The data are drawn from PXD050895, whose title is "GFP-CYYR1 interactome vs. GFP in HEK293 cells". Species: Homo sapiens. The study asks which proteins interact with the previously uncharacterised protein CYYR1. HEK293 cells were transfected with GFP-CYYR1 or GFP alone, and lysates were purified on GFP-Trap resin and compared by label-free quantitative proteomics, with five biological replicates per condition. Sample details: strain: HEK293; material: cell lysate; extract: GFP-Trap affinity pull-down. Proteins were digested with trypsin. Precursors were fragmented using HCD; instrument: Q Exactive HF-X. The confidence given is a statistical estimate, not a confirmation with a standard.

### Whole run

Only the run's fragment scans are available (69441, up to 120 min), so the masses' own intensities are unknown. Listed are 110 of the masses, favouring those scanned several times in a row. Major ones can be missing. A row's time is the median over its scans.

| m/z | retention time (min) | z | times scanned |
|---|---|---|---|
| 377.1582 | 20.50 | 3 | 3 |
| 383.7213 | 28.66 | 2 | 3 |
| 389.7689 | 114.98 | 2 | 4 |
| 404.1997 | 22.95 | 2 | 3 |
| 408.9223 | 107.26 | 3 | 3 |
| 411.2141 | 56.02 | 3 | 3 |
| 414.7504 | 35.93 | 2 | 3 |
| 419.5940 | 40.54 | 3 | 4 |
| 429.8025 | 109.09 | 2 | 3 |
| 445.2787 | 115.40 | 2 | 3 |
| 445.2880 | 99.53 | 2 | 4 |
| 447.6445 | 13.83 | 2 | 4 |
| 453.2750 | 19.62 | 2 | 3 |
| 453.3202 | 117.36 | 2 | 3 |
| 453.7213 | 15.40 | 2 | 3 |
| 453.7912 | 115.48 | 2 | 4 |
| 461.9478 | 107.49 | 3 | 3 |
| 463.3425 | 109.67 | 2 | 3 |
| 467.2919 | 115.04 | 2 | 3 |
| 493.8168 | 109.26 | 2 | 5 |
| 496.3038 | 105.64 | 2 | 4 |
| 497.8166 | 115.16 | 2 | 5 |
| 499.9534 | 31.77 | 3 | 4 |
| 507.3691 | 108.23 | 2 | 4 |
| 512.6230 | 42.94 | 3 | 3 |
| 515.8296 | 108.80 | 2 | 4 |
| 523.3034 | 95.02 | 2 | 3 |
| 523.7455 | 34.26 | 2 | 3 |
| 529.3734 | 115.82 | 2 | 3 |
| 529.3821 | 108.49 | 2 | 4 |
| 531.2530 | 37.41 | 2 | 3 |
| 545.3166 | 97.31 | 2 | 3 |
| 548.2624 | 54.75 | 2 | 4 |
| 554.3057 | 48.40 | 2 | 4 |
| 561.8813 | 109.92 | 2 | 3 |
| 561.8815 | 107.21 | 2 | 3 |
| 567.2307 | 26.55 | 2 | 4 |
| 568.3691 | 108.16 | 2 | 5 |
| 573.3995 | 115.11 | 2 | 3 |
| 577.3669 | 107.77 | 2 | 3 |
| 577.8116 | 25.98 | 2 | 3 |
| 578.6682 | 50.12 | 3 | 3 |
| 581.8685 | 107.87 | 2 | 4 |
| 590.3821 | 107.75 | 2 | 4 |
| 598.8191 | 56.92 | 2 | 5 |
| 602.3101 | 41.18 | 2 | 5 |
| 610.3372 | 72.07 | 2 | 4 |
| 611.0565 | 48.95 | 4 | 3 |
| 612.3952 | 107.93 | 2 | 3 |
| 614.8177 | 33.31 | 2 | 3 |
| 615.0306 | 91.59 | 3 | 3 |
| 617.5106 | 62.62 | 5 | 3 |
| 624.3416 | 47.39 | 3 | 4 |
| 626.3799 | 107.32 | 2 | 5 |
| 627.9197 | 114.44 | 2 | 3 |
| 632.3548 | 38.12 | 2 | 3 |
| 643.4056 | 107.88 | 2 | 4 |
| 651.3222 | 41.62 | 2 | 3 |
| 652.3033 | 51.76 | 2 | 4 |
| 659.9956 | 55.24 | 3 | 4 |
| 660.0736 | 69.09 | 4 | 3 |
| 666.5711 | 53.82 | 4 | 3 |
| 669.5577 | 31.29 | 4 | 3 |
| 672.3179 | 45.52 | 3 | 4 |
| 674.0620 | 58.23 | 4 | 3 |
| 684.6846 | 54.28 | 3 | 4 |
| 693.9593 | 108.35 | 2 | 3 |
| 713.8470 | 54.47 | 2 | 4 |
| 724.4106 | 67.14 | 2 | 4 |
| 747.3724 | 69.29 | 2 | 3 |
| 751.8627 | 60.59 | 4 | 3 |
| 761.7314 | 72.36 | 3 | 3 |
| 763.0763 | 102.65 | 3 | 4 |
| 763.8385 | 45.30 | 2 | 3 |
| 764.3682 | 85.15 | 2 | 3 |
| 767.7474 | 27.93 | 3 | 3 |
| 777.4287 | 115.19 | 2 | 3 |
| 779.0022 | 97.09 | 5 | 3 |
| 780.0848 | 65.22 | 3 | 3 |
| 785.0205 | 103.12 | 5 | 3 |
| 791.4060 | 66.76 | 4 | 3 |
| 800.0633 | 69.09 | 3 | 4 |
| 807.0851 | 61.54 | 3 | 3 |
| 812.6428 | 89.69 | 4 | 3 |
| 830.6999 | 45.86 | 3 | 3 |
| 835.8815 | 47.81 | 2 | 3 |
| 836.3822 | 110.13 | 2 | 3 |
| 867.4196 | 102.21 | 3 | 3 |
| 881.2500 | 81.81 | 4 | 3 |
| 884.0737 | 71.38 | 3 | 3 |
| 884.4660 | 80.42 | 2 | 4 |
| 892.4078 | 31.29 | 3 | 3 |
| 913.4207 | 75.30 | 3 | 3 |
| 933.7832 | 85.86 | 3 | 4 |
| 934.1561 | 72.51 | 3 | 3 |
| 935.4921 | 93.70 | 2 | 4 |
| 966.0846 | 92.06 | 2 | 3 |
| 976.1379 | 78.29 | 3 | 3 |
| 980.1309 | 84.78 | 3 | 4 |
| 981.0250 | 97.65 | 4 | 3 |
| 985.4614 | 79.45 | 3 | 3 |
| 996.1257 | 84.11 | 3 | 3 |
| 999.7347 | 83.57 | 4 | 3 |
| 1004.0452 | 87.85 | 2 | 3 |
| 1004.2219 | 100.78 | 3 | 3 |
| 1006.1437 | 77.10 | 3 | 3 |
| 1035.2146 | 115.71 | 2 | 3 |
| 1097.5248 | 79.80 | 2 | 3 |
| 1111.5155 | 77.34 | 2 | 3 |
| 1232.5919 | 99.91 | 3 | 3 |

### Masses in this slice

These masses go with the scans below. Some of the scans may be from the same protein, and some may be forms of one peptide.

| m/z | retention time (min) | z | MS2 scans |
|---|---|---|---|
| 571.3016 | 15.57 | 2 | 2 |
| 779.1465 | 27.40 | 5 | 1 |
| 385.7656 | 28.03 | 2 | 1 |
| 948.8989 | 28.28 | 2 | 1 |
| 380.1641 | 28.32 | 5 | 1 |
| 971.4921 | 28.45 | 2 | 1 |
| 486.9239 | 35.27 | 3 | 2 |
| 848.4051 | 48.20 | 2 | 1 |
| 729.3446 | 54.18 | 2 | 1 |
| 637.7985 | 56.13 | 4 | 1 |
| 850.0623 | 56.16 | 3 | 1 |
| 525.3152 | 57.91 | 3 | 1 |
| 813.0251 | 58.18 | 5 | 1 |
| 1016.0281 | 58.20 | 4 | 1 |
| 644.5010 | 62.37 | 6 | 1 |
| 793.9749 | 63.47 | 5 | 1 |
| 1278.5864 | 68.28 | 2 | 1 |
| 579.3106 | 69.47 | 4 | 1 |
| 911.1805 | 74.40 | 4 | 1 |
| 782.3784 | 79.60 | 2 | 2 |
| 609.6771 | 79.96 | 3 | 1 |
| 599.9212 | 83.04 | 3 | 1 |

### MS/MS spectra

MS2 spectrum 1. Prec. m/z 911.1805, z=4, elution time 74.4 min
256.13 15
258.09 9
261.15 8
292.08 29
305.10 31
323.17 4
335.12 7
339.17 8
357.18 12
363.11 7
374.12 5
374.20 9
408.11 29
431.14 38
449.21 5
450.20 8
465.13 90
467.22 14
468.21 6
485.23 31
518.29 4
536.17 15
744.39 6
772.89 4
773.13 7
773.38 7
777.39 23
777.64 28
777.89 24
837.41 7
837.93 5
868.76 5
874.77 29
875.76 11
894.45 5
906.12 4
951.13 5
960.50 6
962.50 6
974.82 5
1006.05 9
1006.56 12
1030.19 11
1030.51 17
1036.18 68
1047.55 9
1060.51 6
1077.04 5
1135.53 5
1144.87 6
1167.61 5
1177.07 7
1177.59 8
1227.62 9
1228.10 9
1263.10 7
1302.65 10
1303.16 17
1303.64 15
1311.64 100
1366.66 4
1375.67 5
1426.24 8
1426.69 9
Identified fragments: 261.15 y2, 518.29 y4, 744.39 y12^2+, 837.41 y14^2+, 962.50 y16^2+, 1077.04 y18^2+, 1177.07 y20^2+, 1227.62 y21^2+, 1311.64 y23^2+, 874.77 y23^3+, 1375.67 y24^2+, 951.13 y25^3+, 974.82 y26^3+, 1036.18 y28^3+, 305.10 b2, 408.11 b3, 465.13 b4, 536.17 b5, 1302.65 y23-18^2+, 1303.16 y23-17^2+, 1366.66 y24-18^2+, 256.13 int(APS), 292.08 int(MCG), 357.18 int(PSAT), 363.11 int(MCGA), 485.23 int(PSATQ)
Putative IDs:
* (+42.01)-MMCGAPSATQPATAETQHIADQVRSQLEEKENK: 0.99

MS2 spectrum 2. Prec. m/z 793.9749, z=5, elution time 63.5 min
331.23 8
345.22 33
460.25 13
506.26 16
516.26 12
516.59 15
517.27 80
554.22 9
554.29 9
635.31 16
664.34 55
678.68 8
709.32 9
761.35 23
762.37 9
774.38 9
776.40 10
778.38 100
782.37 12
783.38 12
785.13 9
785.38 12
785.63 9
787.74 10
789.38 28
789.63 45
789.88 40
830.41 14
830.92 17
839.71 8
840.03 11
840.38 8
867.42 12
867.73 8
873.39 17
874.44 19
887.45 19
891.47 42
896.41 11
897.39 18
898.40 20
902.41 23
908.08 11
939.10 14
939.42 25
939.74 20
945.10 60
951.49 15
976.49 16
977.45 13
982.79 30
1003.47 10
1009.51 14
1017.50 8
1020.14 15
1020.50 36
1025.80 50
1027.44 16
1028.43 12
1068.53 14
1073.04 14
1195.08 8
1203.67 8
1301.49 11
Identified fragments: 345.22 y3, 460.25 y4, 517.27 y5, 664.34 y6, 778.38 y7, 891.47 y8, 1020.50 y9, 554.22 b5, 1301.49 b12, 839.71 b22^3+, 873.39 b23^3+, 902.41 b24^3+, 945.10 b25^3+, 982.79 b26^3+, 1025.80 b27^3+, 761.35 y7-17, 874.44 y8-17, 830.41 y15-18^2+, 830.92 y15-17^2+
Putative IDs:
* SEEAHAEDSVMDHHFRKPANDITSQLEINFGDLGR: 0.90

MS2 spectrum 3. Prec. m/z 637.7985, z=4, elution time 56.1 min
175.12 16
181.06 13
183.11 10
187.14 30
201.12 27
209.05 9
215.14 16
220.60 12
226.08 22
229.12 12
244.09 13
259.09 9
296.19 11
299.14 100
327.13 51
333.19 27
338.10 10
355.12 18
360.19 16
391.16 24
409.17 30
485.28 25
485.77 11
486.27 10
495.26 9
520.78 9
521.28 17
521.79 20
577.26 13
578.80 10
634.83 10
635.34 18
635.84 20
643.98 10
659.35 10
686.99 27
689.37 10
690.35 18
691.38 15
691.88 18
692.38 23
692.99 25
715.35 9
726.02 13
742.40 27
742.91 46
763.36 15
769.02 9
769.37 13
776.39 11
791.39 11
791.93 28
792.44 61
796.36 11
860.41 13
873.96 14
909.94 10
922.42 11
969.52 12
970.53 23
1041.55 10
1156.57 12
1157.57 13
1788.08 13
Identified fragments: 333.19 y2, 577.26 y4, 690.35 y5, 791.39 y6, 922.42 y7, 796.36 y13^2+, 860.41 y14^2+, 909.94 y15^2+, 692.99 y17^3+, 726.02 y18^3+, 769.02 y19^3+, 244.09 b2, 226.08 b2-18, 355.12 b3-18
Putative IDs:
* ENEVEEVKEEGPKEMTLDEWK: 0.99

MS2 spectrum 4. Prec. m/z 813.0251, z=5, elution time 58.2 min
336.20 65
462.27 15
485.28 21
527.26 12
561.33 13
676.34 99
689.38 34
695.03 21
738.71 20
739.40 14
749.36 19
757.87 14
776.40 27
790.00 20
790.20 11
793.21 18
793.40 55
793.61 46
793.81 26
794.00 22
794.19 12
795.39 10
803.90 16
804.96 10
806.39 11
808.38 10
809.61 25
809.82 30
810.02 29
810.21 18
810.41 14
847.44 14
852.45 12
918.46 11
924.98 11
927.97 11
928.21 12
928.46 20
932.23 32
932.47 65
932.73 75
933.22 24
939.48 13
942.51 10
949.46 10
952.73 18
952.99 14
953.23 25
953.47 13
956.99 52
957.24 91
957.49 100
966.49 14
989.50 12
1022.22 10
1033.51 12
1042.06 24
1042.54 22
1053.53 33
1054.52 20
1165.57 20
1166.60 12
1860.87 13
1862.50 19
Identified fragments: 561.33 y5, 689.38 y6, 852.45 y7, 966.49 y8, 1053.53 y9, 527.26 y9^2+, 1166.60 y10, 739.40 y13^2+, 924.98 y16^2+, 1042.06 y18^2+, 695.03 y18^3+, 336.20 b3, 949.46 y8-17, 1033.51 y18-17^2+, 809.61 parent-17^5+, 809.82 parent-17^5+ iso1, 810.02 parent-17^5+ iso2, 810.21 parent-17^5+ iso3
Putative IDs:
* VHVGDEDFVHLRVFQSLPHENKPLTLSNYQTNKAK: 0.90

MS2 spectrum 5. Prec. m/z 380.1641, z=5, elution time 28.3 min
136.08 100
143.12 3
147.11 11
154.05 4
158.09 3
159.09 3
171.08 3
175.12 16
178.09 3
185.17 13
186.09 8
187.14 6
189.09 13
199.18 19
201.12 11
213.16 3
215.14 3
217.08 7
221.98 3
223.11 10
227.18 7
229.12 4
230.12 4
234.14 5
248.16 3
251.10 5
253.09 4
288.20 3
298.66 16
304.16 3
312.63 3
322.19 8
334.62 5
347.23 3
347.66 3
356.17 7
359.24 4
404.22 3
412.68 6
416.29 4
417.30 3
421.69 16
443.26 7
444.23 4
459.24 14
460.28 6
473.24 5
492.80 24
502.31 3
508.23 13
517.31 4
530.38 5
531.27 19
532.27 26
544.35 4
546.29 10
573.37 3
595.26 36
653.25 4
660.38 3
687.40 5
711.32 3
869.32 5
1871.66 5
Identified fragments: 175.12 y1, 322.19 y2, 459.24 y3, 230.12 y3^2+, 298.66 y4^2+, 711.32 y5, 356.17 y5^2+, 421.69 y6^2+, 217.08 b2, 869.32 b8, 158.09 y1-17, 412.68 y6-18^2+, 189.09 a2
Putative IDs:
* SEEAHAEDSVMDHHFR: 0.99

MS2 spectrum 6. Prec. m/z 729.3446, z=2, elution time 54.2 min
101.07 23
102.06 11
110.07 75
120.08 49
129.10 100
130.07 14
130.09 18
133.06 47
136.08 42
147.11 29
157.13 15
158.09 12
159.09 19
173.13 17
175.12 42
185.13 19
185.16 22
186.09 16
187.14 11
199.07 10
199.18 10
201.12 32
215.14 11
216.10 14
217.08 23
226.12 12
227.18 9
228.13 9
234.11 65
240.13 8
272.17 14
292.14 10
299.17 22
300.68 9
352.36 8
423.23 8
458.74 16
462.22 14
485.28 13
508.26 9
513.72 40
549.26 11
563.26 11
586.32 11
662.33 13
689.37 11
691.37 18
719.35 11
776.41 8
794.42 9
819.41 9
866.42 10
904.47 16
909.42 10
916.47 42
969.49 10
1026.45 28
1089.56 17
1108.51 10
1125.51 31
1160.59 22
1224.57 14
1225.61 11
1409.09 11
Identified fragments: 133.06 y1, 234.11 y2, 292.14 b3, 662.33 b6, 719.35 b7, 866.42 b8, 462.22 b9^2+, 1026.45 b10, 513.72 b10^2+, 1125.51 b11, 563.26 b11^2+, 1224.57 b12, 216.10 y2-18, 217.08 y2-17, 101.07 imm Q, 102.06 imm E, 110.07 imm H, 120.08 imm F
Putative IDs:
* PGHLQEGFGCVVTN: 0.99

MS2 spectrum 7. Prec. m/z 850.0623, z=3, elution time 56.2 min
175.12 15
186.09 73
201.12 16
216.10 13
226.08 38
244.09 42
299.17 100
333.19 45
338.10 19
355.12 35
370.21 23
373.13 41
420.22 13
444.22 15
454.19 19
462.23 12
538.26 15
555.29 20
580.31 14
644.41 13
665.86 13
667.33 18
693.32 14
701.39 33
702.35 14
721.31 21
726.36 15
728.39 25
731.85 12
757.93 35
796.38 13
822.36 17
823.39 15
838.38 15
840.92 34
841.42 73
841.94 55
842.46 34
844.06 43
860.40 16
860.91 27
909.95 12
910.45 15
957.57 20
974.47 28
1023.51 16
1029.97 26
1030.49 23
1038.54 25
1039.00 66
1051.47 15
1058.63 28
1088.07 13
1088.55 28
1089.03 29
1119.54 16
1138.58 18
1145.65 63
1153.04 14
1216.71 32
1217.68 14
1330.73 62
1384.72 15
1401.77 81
The same neutral mass as scan 3, at another charge and at about the same time. The peaks in common include that scan's b2, y2, y13^2+, y14^2+ and y15^2+.
Identified fragments: 333.19 y2, 462.23 y3, 1051.47 y8, 667.33 y11^2+, 731.85 y12^2+, 796.38 y13^2+, 860.40 y14^2+, 909.95 y15^2+, 974.47 y16^2+, 1039.00 y17^2+, 1088.55 y18^2+, 1153.04 y19^2+, 244.09 b2, 373.13 b3, 444.22 y3-18, 1029.97 y17-18^2+, 1030.49 y17-17^2+, 226.08 b2-18, 355.12 b3-18, 454.19 b4-18, 216.10 a2, 844.06 parent-18^3+, 860.91 y14^2+ iso1, 910.45 y15^2+ iso1
Putative IDs:
* ENEVEEVKEEGPKEMTLDEWK: 0.99
Likely interfering peptide: NAIANASTLAEVERLK (2+), giving 186.09 b2, 299.17 b3, 370.21 b4, 555.29 b6, 644.41 y5, 1058.63 y9, 1145.65 y10, 1330.73 y12, 1401.77 y13

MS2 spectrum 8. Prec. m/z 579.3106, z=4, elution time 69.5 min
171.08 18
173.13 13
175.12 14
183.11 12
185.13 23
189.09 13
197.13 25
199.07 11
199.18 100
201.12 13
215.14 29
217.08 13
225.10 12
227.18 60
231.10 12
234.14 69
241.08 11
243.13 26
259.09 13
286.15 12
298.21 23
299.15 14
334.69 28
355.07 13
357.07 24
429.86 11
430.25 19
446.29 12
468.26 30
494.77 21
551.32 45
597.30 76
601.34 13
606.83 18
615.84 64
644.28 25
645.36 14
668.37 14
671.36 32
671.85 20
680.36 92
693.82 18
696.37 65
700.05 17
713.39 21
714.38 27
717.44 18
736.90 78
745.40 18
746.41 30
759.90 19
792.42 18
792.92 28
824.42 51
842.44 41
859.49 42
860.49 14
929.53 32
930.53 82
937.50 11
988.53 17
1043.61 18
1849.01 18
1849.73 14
Identified fragments: 234.14 y2, 446.29 y4, 859.49 y8, 430.25 y8^2+, 988.53 y9, 494.77 y9^2+, 551.32 y10^2+, 615.84 y11^2+, 680.36 y12^2+, 736.90 y13^2+, 700.05 y18^3+, 217.08 b2, 714.38 b6, 842.44 b7, 215.14 y4-17^2+, 606.83 y11-18^2+, 671.36 y12-18^2+, 671.85 y12-17^2+, 792.42 y14-17^2+, 199.07 b2-18, 468.26 b4-18, 597.30 b5-18, 299.15 b5-18^2+, 696.37 b6-18, 824.42 b7-18, 937.50 b8-18, 189.09 a2, 173.13 int(SL-28), 183.11 int(SL-18), 201.12 int(SL), 231.10 int(EE-28), 241.08 int(EE-18), 243.13 int(LE), 259.09 int(EE), 286.15 int(RE), 792.92 y14-17^2+ iso1
Putative IDs:
* ESLREVQLEELEAARDLVSK: 0.99

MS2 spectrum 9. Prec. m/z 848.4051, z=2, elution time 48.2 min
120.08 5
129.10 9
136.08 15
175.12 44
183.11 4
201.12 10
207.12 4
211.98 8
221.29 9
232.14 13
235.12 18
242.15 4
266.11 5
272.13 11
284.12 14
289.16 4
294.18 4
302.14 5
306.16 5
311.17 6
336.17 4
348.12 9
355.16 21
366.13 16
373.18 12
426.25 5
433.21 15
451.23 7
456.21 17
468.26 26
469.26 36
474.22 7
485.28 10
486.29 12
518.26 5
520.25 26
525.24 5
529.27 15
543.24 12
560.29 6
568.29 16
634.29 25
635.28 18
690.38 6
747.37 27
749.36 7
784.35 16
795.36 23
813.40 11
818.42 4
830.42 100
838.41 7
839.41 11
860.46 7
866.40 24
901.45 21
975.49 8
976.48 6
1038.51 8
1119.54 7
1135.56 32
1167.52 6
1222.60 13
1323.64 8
Identified fragments: 175.12 y1, 232.14 y2, 529.27 y5, 830.42 y8, 901.45 y9, 451.23 y9^2+, 1038.51 y10, 1135.56 y11, 568.29 y11^2+, 1222.60 y12, 1323.64 y13, 302.14 b3, 373.18 b4, 474.22 b5, 795.36 b8, 866.40 b9, 1167.52 b12, 813.40 y8-17, 284.12 b3-18, 355.16 b4-18, 456.21 b5-18, 543.24 b6-18, 838.41 a9, 839.41 parent-18^2+, 207.12 int(PH-28), 235.12 int(PH), 120.08 imm F
Putative IDs:
* (+42.01)-ATSATSPHAPGFPAEGR: 0.99

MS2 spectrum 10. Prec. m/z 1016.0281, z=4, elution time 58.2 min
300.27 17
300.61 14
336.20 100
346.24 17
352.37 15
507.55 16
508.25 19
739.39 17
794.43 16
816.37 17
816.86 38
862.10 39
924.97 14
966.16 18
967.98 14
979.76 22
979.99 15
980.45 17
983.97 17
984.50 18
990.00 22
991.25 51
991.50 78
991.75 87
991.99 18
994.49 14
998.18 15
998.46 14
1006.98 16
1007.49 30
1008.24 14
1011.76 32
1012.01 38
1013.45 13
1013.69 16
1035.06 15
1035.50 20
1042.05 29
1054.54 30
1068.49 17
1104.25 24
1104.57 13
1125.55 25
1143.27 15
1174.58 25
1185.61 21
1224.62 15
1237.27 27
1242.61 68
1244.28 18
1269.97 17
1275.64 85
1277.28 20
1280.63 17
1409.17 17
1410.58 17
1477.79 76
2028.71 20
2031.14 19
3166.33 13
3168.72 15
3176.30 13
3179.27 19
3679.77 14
Same neutral mass as scan 4, at another charge and at about the same time. The peaks in common include scan 4's b3, y13^2+ and y18^2+.
Identified fragments: 346.24 y3, 1477.79 y13, 739.39 y13^2+, 1042.05 y18^2+, 1242.61 y32^3+, 1275.64 y33^3+, 991.25 y34^4+, 336.20 b3, 508.25 b5, 998.46 b9, 990.00 b17^2+, 862.10 b22^3+, 1035.50 y9-18, 794.43 y14-18^2+, 984.50 y17-18^2+, 980.45 b9-18, 924.97 b16-17^2+, 1011.76 parent-17^4+, 991.50 y34^4+ iso1, 991.75 y34^4+ iso2, 1012.01 parent-17^4+ iso1
Putative IDs:
* VHVGDEDFVHLRVFQSLPHENKPLTLSNYQTNKAK: 0.60
* something unlisted: 0.40

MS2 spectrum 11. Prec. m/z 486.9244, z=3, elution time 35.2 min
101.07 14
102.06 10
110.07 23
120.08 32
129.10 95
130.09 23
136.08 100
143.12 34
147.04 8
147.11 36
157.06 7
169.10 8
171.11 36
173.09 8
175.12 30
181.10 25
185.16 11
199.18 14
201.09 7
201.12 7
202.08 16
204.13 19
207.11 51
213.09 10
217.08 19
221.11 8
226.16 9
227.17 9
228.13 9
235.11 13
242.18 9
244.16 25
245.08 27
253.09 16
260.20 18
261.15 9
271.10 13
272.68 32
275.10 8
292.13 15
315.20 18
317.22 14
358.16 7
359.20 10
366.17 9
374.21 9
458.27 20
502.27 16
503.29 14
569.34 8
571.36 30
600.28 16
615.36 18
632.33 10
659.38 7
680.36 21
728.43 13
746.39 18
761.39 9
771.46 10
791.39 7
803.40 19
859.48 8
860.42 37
Identified fragments: 147.11 y1, 244.16 y2, 315.20 y3, 272.68 y5^2+, 859.48 y8, 235.11 b2, 600.28 b5, 129.10 y1-18, 130.09 y1-17, 226.16 y2-18, 207.11 a2, 366.17 int(DHL), 110.07 imm H, 120.08 imm F
Putative IDs:
* SFDHLISDTKAPK: 0.99

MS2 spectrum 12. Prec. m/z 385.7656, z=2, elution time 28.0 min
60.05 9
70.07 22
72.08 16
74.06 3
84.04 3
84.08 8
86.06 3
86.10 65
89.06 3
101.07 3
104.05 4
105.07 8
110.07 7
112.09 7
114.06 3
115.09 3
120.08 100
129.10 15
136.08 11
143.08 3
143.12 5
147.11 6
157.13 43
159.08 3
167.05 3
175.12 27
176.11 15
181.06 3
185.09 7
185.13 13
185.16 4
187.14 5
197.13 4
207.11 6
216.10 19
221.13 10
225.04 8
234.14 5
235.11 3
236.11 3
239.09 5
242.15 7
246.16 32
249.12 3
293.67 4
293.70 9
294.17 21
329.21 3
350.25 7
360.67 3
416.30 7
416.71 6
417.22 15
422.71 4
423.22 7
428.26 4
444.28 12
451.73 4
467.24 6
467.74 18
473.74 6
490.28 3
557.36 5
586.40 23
Identified fragments: 147.11 y1, 416.30 y3, 586.40 y5, 293.70 y5^2+, 350.25 y6^2+, 185.13 b2, 242.15 b3, 129.10 y1-18, 157.13 a2, 84.08 imm K-17, 86.10 imm L/I, 112.09 imm R-17
Putative IDs:
* AIGLRIK: 0.35
* ALGILKR: 0.25
* something unlisted: 0.40
More than one peptide fits the precursor and some of the fragments.

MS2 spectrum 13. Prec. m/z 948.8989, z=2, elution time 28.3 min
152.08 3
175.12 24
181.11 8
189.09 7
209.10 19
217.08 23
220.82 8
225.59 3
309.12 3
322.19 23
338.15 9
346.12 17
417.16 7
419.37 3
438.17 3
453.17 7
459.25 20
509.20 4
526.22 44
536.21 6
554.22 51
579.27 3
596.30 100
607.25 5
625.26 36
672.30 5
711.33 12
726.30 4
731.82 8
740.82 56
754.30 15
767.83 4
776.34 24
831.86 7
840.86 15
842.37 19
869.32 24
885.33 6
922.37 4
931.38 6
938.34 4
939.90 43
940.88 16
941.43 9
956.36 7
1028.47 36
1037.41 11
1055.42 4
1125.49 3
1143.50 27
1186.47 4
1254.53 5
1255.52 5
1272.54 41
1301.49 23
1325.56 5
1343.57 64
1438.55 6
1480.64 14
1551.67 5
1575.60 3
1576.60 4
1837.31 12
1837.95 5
Same neutral mass as scan 5, in a different charge state and at about the same time. The peaks in common include that scan's b2, b8, y1, y2, y3 and y5.
Identified fragments: 175.12 y1, 322.19 y2, 459.25 y3, 596.30 y4, 711.33 y5, 842.37 y6, 941.43 y7, 1028.47 y8, 1143.50 y9, 1272.54 y10, 1343.57 y11, 1480.64 y12, 740.82 y12^2+, 1551.67 y13, 776.34 y13^2+, 840.86 y14^2+, 217.08 b2, 346.12 b3, 417.16 b4, 554.22 b5, 625.26 b6, 754.30 b7, 869.32 b8, 956.36 b9, 1055.42 b10, 1186.47 b11, 1301.49 b12, 1438.55 b13, 1575.60 b14, 579.27 y4-17, 1125.49 y9-18, 1254.53 y10-18, 1255.52 y10-17, 1325.56 y11-18, 731.82 y12-18^2+, 767.83 y13-17^2+, 831.86 y14-18^2+, 536.21 b5-18, 607.25 b6-18, 938.34 b9-18, 1037.41 b10-18, 189.09 a2, 526.22 a5, 726.30 a7, 939.90 parent-18^2+, 181.11 int(AH-28), 209.10 int(AH), 338.15 int(EAH), 453.17 int(HAED), 1576.60 b14 iso1
Putative IDs:
* SEEAHAEDSVMDHHFR: 0.99

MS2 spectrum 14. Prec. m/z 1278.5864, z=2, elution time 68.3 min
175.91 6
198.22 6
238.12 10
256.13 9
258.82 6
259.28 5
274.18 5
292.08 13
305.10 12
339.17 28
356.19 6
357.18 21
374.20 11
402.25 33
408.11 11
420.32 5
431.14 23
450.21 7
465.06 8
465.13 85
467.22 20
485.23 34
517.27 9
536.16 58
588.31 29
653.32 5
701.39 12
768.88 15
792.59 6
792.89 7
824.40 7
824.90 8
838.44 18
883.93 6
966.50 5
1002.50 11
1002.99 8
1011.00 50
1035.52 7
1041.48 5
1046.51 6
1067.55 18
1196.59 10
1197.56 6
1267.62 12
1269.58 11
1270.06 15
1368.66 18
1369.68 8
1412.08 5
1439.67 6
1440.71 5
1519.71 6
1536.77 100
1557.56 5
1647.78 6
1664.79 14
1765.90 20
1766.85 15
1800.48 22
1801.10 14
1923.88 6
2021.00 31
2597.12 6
Relative to scan 1, the neutral mass is about 1085.53 Da lighter. Shared peaks include scan 1's b2, b3, b4 and b5. Moved by the same mass, divided by the ion's charge: scan 1's y23^2+ to 768.88 (y14^2+ here).
Identified fragments: 274.18 y2, 402.25 y3, 517.27 y4, 588.31 y5, 701.39 y6, 838.44 y7, 966.50 y8, 1067.55 y9, 1196.59 y10, 1267.62 y11, 1368.66 y12, 1536.77 y14, 768.88 y14^2+, 1765.90 y16, 2021.00 y19, 1011.00 y19^2+, 1046.51 y20^2+, 305.10 b2, 408.11 b3, 465.13 b4, 536.16 b5, 1519.71 y14-17, 1647.78 y15-17, 824.40 y15-17^2+, 1002.50 y19-17^2+, 1269.58 parent-18^2+, 1270.06 parent-17^2+, 238.12 int(APS-18), 256.13 int(APS), 292.08 int(MCG), 357.18 int(PSAT), 485.23 int(PSATQ), 824.90 y15-17^2+ iso1
Putative IDs:
* (+42.01)-MMCGAPSATQPATAETQHIADQVR: 0.99

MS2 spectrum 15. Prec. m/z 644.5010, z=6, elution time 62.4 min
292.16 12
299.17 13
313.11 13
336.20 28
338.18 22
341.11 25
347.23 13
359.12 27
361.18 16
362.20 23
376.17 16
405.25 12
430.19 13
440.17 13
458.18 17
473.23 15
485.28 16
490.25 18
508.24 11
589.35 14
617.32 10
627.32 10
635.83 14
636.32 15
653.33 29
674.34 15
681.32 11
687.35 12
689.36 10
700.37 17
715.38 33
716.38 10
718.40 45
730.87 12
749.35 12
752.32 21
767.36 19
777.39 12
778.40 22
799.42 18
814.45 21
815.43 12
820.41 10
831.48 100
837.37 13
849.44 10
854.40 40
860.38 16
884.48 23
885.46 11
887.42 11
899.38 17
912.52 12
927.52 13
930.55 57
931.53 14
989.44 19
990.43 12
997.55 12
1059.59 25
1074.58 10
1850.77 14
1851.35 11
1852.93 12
Against scan 4, this peptide measures about 199.13 Da lighter. Recurring here: scan 4's b3. Moved by the same mass: scan 4's y5 to 362.20 (y3 here), y6 to 490.25 (y4 here), y7 to 653.33 (y5 here), y8 to 767.36 (y6 here), y9 to 854.40 (y7 here).
Identified fragments: 362.20 y3, 490.25 y4, 653.33 y5, 767.36 y6, 854.40 y7, 336.20 b3, 508.24 b5, 752.32 b7, 899.38 b8, 473.23 y4-17, 749.35 y6-18, 837.37 y7-17
Putative IDs:
* VHVGDEDFVHLRVFQSLPHENKPLTLSNYQTNK: 0.90

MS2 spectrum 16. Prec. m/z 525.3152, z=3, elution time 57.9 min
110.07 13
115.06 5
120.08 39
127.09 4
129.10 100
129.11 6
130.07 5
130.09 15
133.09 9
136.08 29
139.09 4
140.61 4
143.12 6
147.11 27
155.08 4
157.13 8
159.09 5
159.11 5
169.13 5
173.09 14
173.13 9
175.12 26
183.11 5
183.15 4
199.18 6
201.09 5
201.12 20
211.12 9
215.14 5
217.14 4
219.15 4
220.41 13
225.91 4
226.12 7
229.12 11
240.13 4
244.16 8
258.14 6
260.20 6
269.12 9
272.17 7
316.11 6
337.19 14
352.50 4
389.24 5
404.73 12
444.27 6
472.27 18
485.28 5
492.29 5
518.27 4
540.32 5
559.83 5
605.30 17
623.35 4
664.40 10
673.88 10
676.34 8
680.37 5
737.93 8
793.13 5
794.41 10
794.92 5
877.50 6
Identified fragments: 147.11 y1, 389.24 y3, 664.40 y5, 877.50 y7, 559.83 y9^2+, 673.88 y11^2+, 737.93 y12^2+, 492.29 y12^3+, 129.10 y1-18, 130.09 y1-17, 258.14 y2-18, 130.07 y2-17^2+, 120.08 imm F
Putative IDs:
* VKDILQNVFKLEK: 0.99

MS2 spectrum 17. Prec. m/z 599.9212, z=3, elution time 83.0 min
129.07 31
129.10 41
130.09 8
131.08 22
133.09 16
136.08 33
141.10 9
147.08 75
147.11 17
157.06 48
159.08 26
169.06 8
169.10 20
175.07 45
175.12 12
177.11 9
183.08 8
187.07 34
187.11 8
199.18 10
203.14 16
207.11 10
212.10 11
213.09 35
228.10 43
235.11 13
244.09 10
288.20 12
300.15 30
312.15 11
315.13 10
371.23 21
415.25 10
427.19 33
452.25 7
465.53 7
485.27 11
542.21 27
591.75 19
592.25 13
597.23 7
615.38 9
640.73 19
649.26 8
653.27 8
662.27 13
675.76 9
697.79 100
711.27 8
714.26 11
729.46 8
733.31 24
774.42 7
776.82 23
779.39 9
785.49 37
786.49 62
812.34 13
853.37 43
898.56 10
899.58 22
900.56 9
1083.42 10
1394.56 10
Identified fragments: 203.14 y2, 371.23 y4, 853.37 y8, 1083.42 y10, 1394.56 y13, 175.07 b2, 157.06 b2-18, 228.10 b3-18, 315.13 b4-18, 812.34 b9-18, 147.08 a2, 312.15 int(PDV), 542.21 int(PDVDD)
Putative IDs:
* SSASAPDVDDPEAFPALA, carrying a calcium ion in place of two protons (+37.947 Da) at an undetermined site: 0.40
* something unlisted: 0.60

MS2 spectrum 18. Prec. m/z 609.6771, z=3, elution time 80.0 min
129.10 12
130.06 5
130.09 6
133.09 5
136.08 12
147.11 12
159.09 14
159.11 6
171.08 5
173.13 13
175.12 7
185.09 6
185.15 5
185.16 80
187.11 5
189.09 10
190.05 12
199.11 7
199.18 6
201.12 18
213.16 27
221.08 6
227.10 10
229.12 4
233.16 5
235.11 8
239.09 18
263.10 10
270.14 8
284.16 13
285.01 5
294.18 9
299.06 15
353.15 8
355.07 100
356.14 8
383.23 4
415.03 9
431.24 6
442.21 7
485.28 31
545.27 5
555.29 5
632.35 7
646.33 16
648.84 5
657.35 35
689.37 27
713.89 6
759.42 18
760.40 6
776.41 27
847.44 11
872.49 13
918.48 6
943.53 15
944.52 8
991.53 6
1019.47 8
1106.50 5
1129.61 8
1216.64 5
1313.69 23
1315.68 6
Identified fragments: 147.11 y1, 294.18 y2, 431.24 y3, 545.27 y4, 646.33 y5, 759.42 y6, 872.49 y7, 943.53 y8, 1129.61 y9, 1216.64 y10, 1313.69 y11, 657.35 y11^2+, 713.89 y12^2+, 213.16 b2, 129.10 y1-18, 130.09 y1-17, 648.84 y11-17^2+, 383.23 b4-18, 185.16 a2, 353.15 int(TNH), 442.21 int(PSWA), 555.29 int(PSWAL), 159.09 imm W
Putative IDs:
* LVTSLPSWALLTNHFK: 0.99

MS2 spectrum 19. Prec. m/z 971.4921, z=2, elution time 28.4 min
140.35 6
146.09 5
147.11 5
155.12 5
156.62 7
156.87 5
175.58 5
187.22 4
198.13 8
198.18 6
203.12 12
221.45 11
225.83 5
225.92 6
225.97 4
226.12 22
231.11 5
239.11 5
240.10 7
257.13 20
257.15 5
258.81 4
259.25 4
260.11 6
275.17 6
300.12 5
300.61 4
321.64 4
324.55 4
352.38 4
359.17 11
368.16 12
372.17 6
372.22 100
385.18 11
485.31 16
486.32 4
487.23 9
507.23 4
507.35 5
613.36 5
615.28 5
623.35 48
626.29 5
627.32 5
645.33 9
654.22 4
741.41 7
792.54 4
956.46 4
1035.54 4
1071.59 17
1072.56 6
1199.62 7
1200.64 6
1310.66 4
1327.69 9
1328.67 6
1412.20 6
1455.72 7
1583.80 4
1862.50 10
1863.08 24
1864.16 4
Identified fragments: 147.11 y1, 275.17 y2, 372.22 y3, 485.31 y4, 613.36 y5, 741.41 y6, 1199.62 y10, 1327.69 y11, 1583.80 y13, 231.11 b2, 359.17 b3, 487.23 b4, 615.28 b5, 1310.66 y11-17, 203.12 a2, 385.18 int(QQQ)
Putative IDs:
* VMQQQQQTTQQQLPQK: 0.99

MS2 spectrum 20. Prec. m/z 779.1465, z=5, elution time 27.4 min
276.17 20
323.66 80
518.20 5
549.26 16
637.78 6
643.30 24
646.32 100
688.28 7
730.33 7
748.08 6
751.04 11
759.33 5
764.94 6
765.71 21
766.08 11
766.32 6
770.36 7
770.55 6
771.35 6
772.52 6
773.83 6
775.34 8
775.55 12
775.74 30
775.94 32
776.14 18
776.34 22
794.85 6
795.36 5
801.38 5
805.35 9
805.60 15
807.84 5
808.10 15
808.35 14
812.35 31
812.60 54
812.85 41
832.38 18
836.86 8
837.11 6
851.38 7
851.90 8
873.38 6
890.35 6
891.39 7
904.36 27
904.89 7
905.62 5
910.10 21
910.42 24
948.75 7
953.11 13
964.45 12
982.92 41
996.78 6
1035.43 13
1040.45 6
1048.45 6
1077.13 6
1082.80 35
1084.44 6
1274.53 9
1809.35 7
Identified fragments: 276.17 y2, 549.26 y5, 646.32 y6, 323.66 y6^2+, 832.38 y8, 1048.45 y10, 1274.53 y12, 637.78 y12^2+, 730.33 y14^2+, 794.85 y15^2+, 851.38 y16^2+, 964.45 y18^2+, 643.30 y18^3+, 910.10 y26^3+, 953.11 y27^3+, 996.78 y28^3+, 688.28 b6, 904.36 b8, 518.20 b9^2+, 890.35 b16^2+, 982.92 b18^2+, 873.38 b24^3+, 948.75 b26^3+, 1082.80 b30^3+, 775.55 parent-18^5+, 775.74 parent-17^5+, 775.94 parent-17^5+ iso1, 776.14 parent-17^5+ iso2, 776.34 parent-17^5+ iso3
Putative IDs:
* SEREGESEMEGGSEREGKPEIEGKPESEGEPGSETR: 0.90

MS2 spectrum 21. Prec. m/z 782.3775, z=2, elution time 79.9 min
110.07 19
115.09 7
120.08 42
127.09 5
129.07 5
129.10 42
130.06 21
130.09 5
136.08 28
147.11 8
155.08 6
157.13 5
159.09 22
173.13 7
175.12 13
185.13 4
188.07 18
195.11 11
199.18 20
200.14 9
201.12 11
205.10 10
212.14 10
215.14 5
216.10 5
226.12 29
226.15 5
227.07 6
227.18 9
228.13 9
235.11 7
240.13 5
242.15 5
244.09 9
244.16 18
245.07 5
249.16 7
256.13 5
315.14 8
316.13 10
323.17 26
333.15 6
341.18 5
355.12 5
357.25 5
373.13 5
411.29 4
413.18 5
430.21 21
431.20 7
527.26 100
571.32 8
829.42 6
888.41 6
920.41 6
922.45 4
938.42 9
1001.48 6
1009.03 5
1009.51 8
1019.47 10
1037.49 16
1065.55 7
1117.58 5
Identified fragments: 205.10 y1, 333.15 y2, 430.21 y3, 527.26 y4, 226.12 b3, 938.42 b9, 1037.49 b10, 315.14 y2-18, 316.13 y2-17, 413.18 y3-17, 920.41 b9-18, 256.13 int(PGT), 323.17 int(PPQ), 136.08 imm Y, 159.09 imm W
Putative IDs:
* APGTPTYSYVPPQW: 0.90

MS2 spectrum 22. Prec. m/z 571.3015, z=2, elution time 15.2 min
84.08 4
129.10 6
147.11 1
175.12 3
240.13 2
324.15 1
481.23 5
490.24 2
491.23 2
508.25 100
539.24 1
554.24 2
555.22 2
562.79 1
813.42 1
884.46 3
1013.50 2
Identified fragments: 147.11 y1, 813.42 y11, 884.46 y12, 1013.50 y13, 129.10 y1-18, 240.13 b2-18, 562.79 parent-17^2+, 84.08 imm K-17
Putative IDs:
* KEAGGGGVGGPGAK: 0.90

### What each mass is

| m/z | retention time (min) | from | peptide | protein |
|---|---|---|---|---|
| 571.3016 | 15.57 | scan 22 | KEAGGGGVGGPGAK | SERBP1 |
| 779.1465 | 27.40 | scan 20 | SEREGESEMEGGSEREGKPEIEGKPESEGEPGSETR | TCEAL4 |
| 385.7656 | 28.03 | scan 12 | AIGLRIK (only a guess) | - |
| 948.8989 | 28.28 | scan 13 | SEEAHAEDSVMDHHFR | SERBP1 |
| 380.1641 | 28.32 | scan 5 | SEEAHAEDSVMDHHFR | SERBP1 |
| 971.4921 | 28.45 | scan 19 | VMQQQQQTTQQQLPQK | SF3A1 |
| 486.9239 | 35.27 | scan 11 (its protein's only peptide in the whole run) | SFDHLISDTKAPK | NF1 (rests on one peptide) |
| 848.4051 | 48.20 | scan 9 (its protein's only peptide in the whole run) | (+42.01)-ATSATSPHAPGFPAEGR | TRMT13 (rests on one peptide) |
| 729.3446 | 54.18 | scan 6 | PGHLQEGFGCVVTN | SERBP1 |
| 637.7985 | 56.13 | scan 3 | ENEVEEVKEEGPKEMTLDEWK | SERBP1 |
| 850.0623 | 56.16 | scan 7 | ENEVEEVKEEGPKEMTLDEWK | SERBP1 |
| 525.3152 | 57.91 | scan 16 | VKDILQNVFKLEK | RECQL |
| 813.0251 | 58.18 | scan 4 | VHVGDEDFVHLRVFQSLPHENKPLTLSNYQTNKAK | CSTB |
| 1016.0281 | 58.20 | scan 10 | VHVGDEDFVHLRVFQSLPHENKPLTLSNYQTNKAK (uncertain) | CSTB, if the peptide is right |
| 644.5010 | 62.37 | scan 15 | VHVGDEDFVHLRVFQSLPHENKPLTLSNYQTNK | CSTB |
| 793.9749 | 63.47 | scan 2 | SEEAHAEDSVMDHHFRKPANDITSQLEINFGDLGR | SERBP1 |
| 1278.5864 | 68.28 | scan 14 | (+42.01)-MMCGAPSATQPATAETQHIADQVR | CSTB |
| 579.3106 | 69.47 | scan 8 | ESLREVQLEELEAARDLVSK | GALK1 |
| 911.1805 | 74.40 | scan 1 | (+42.01)-MMCGAPSATQPATAETQHIADQVRSQLEEKENK | CSTB |
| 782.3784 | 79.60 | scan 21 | APGTPTYSYVPPQW | FAM168B |
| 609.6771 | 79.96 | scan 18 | LVTSLPSWALLTNHFK | SALL2 |
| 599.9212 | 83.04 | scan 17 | SSASAPDVDDPEAFPALA and a calcium ion in place of two protons (+37.947 Da), position not fixed by the fragments (only a guess) | SERBP1, if the peptide is right |

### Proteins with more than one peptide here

- Scans 1, 4, 14 and 15: 4 peptides of Cystatin-B (CSTB, P04080). These scans cover residues 1-33 and 57-91 of its 98 residues. Scan 10 may belong here too.
- Scans 2, 3, 5, 6, 7, 13 and 22: 5 peptides of SERPINE1 mRNA-binding protein 1 (SERBP1, Q8NC51). These scans cover residues 2-15, 39-52, 274-294 and 330-364 of its 408 residues. Scan 17 may belong here too.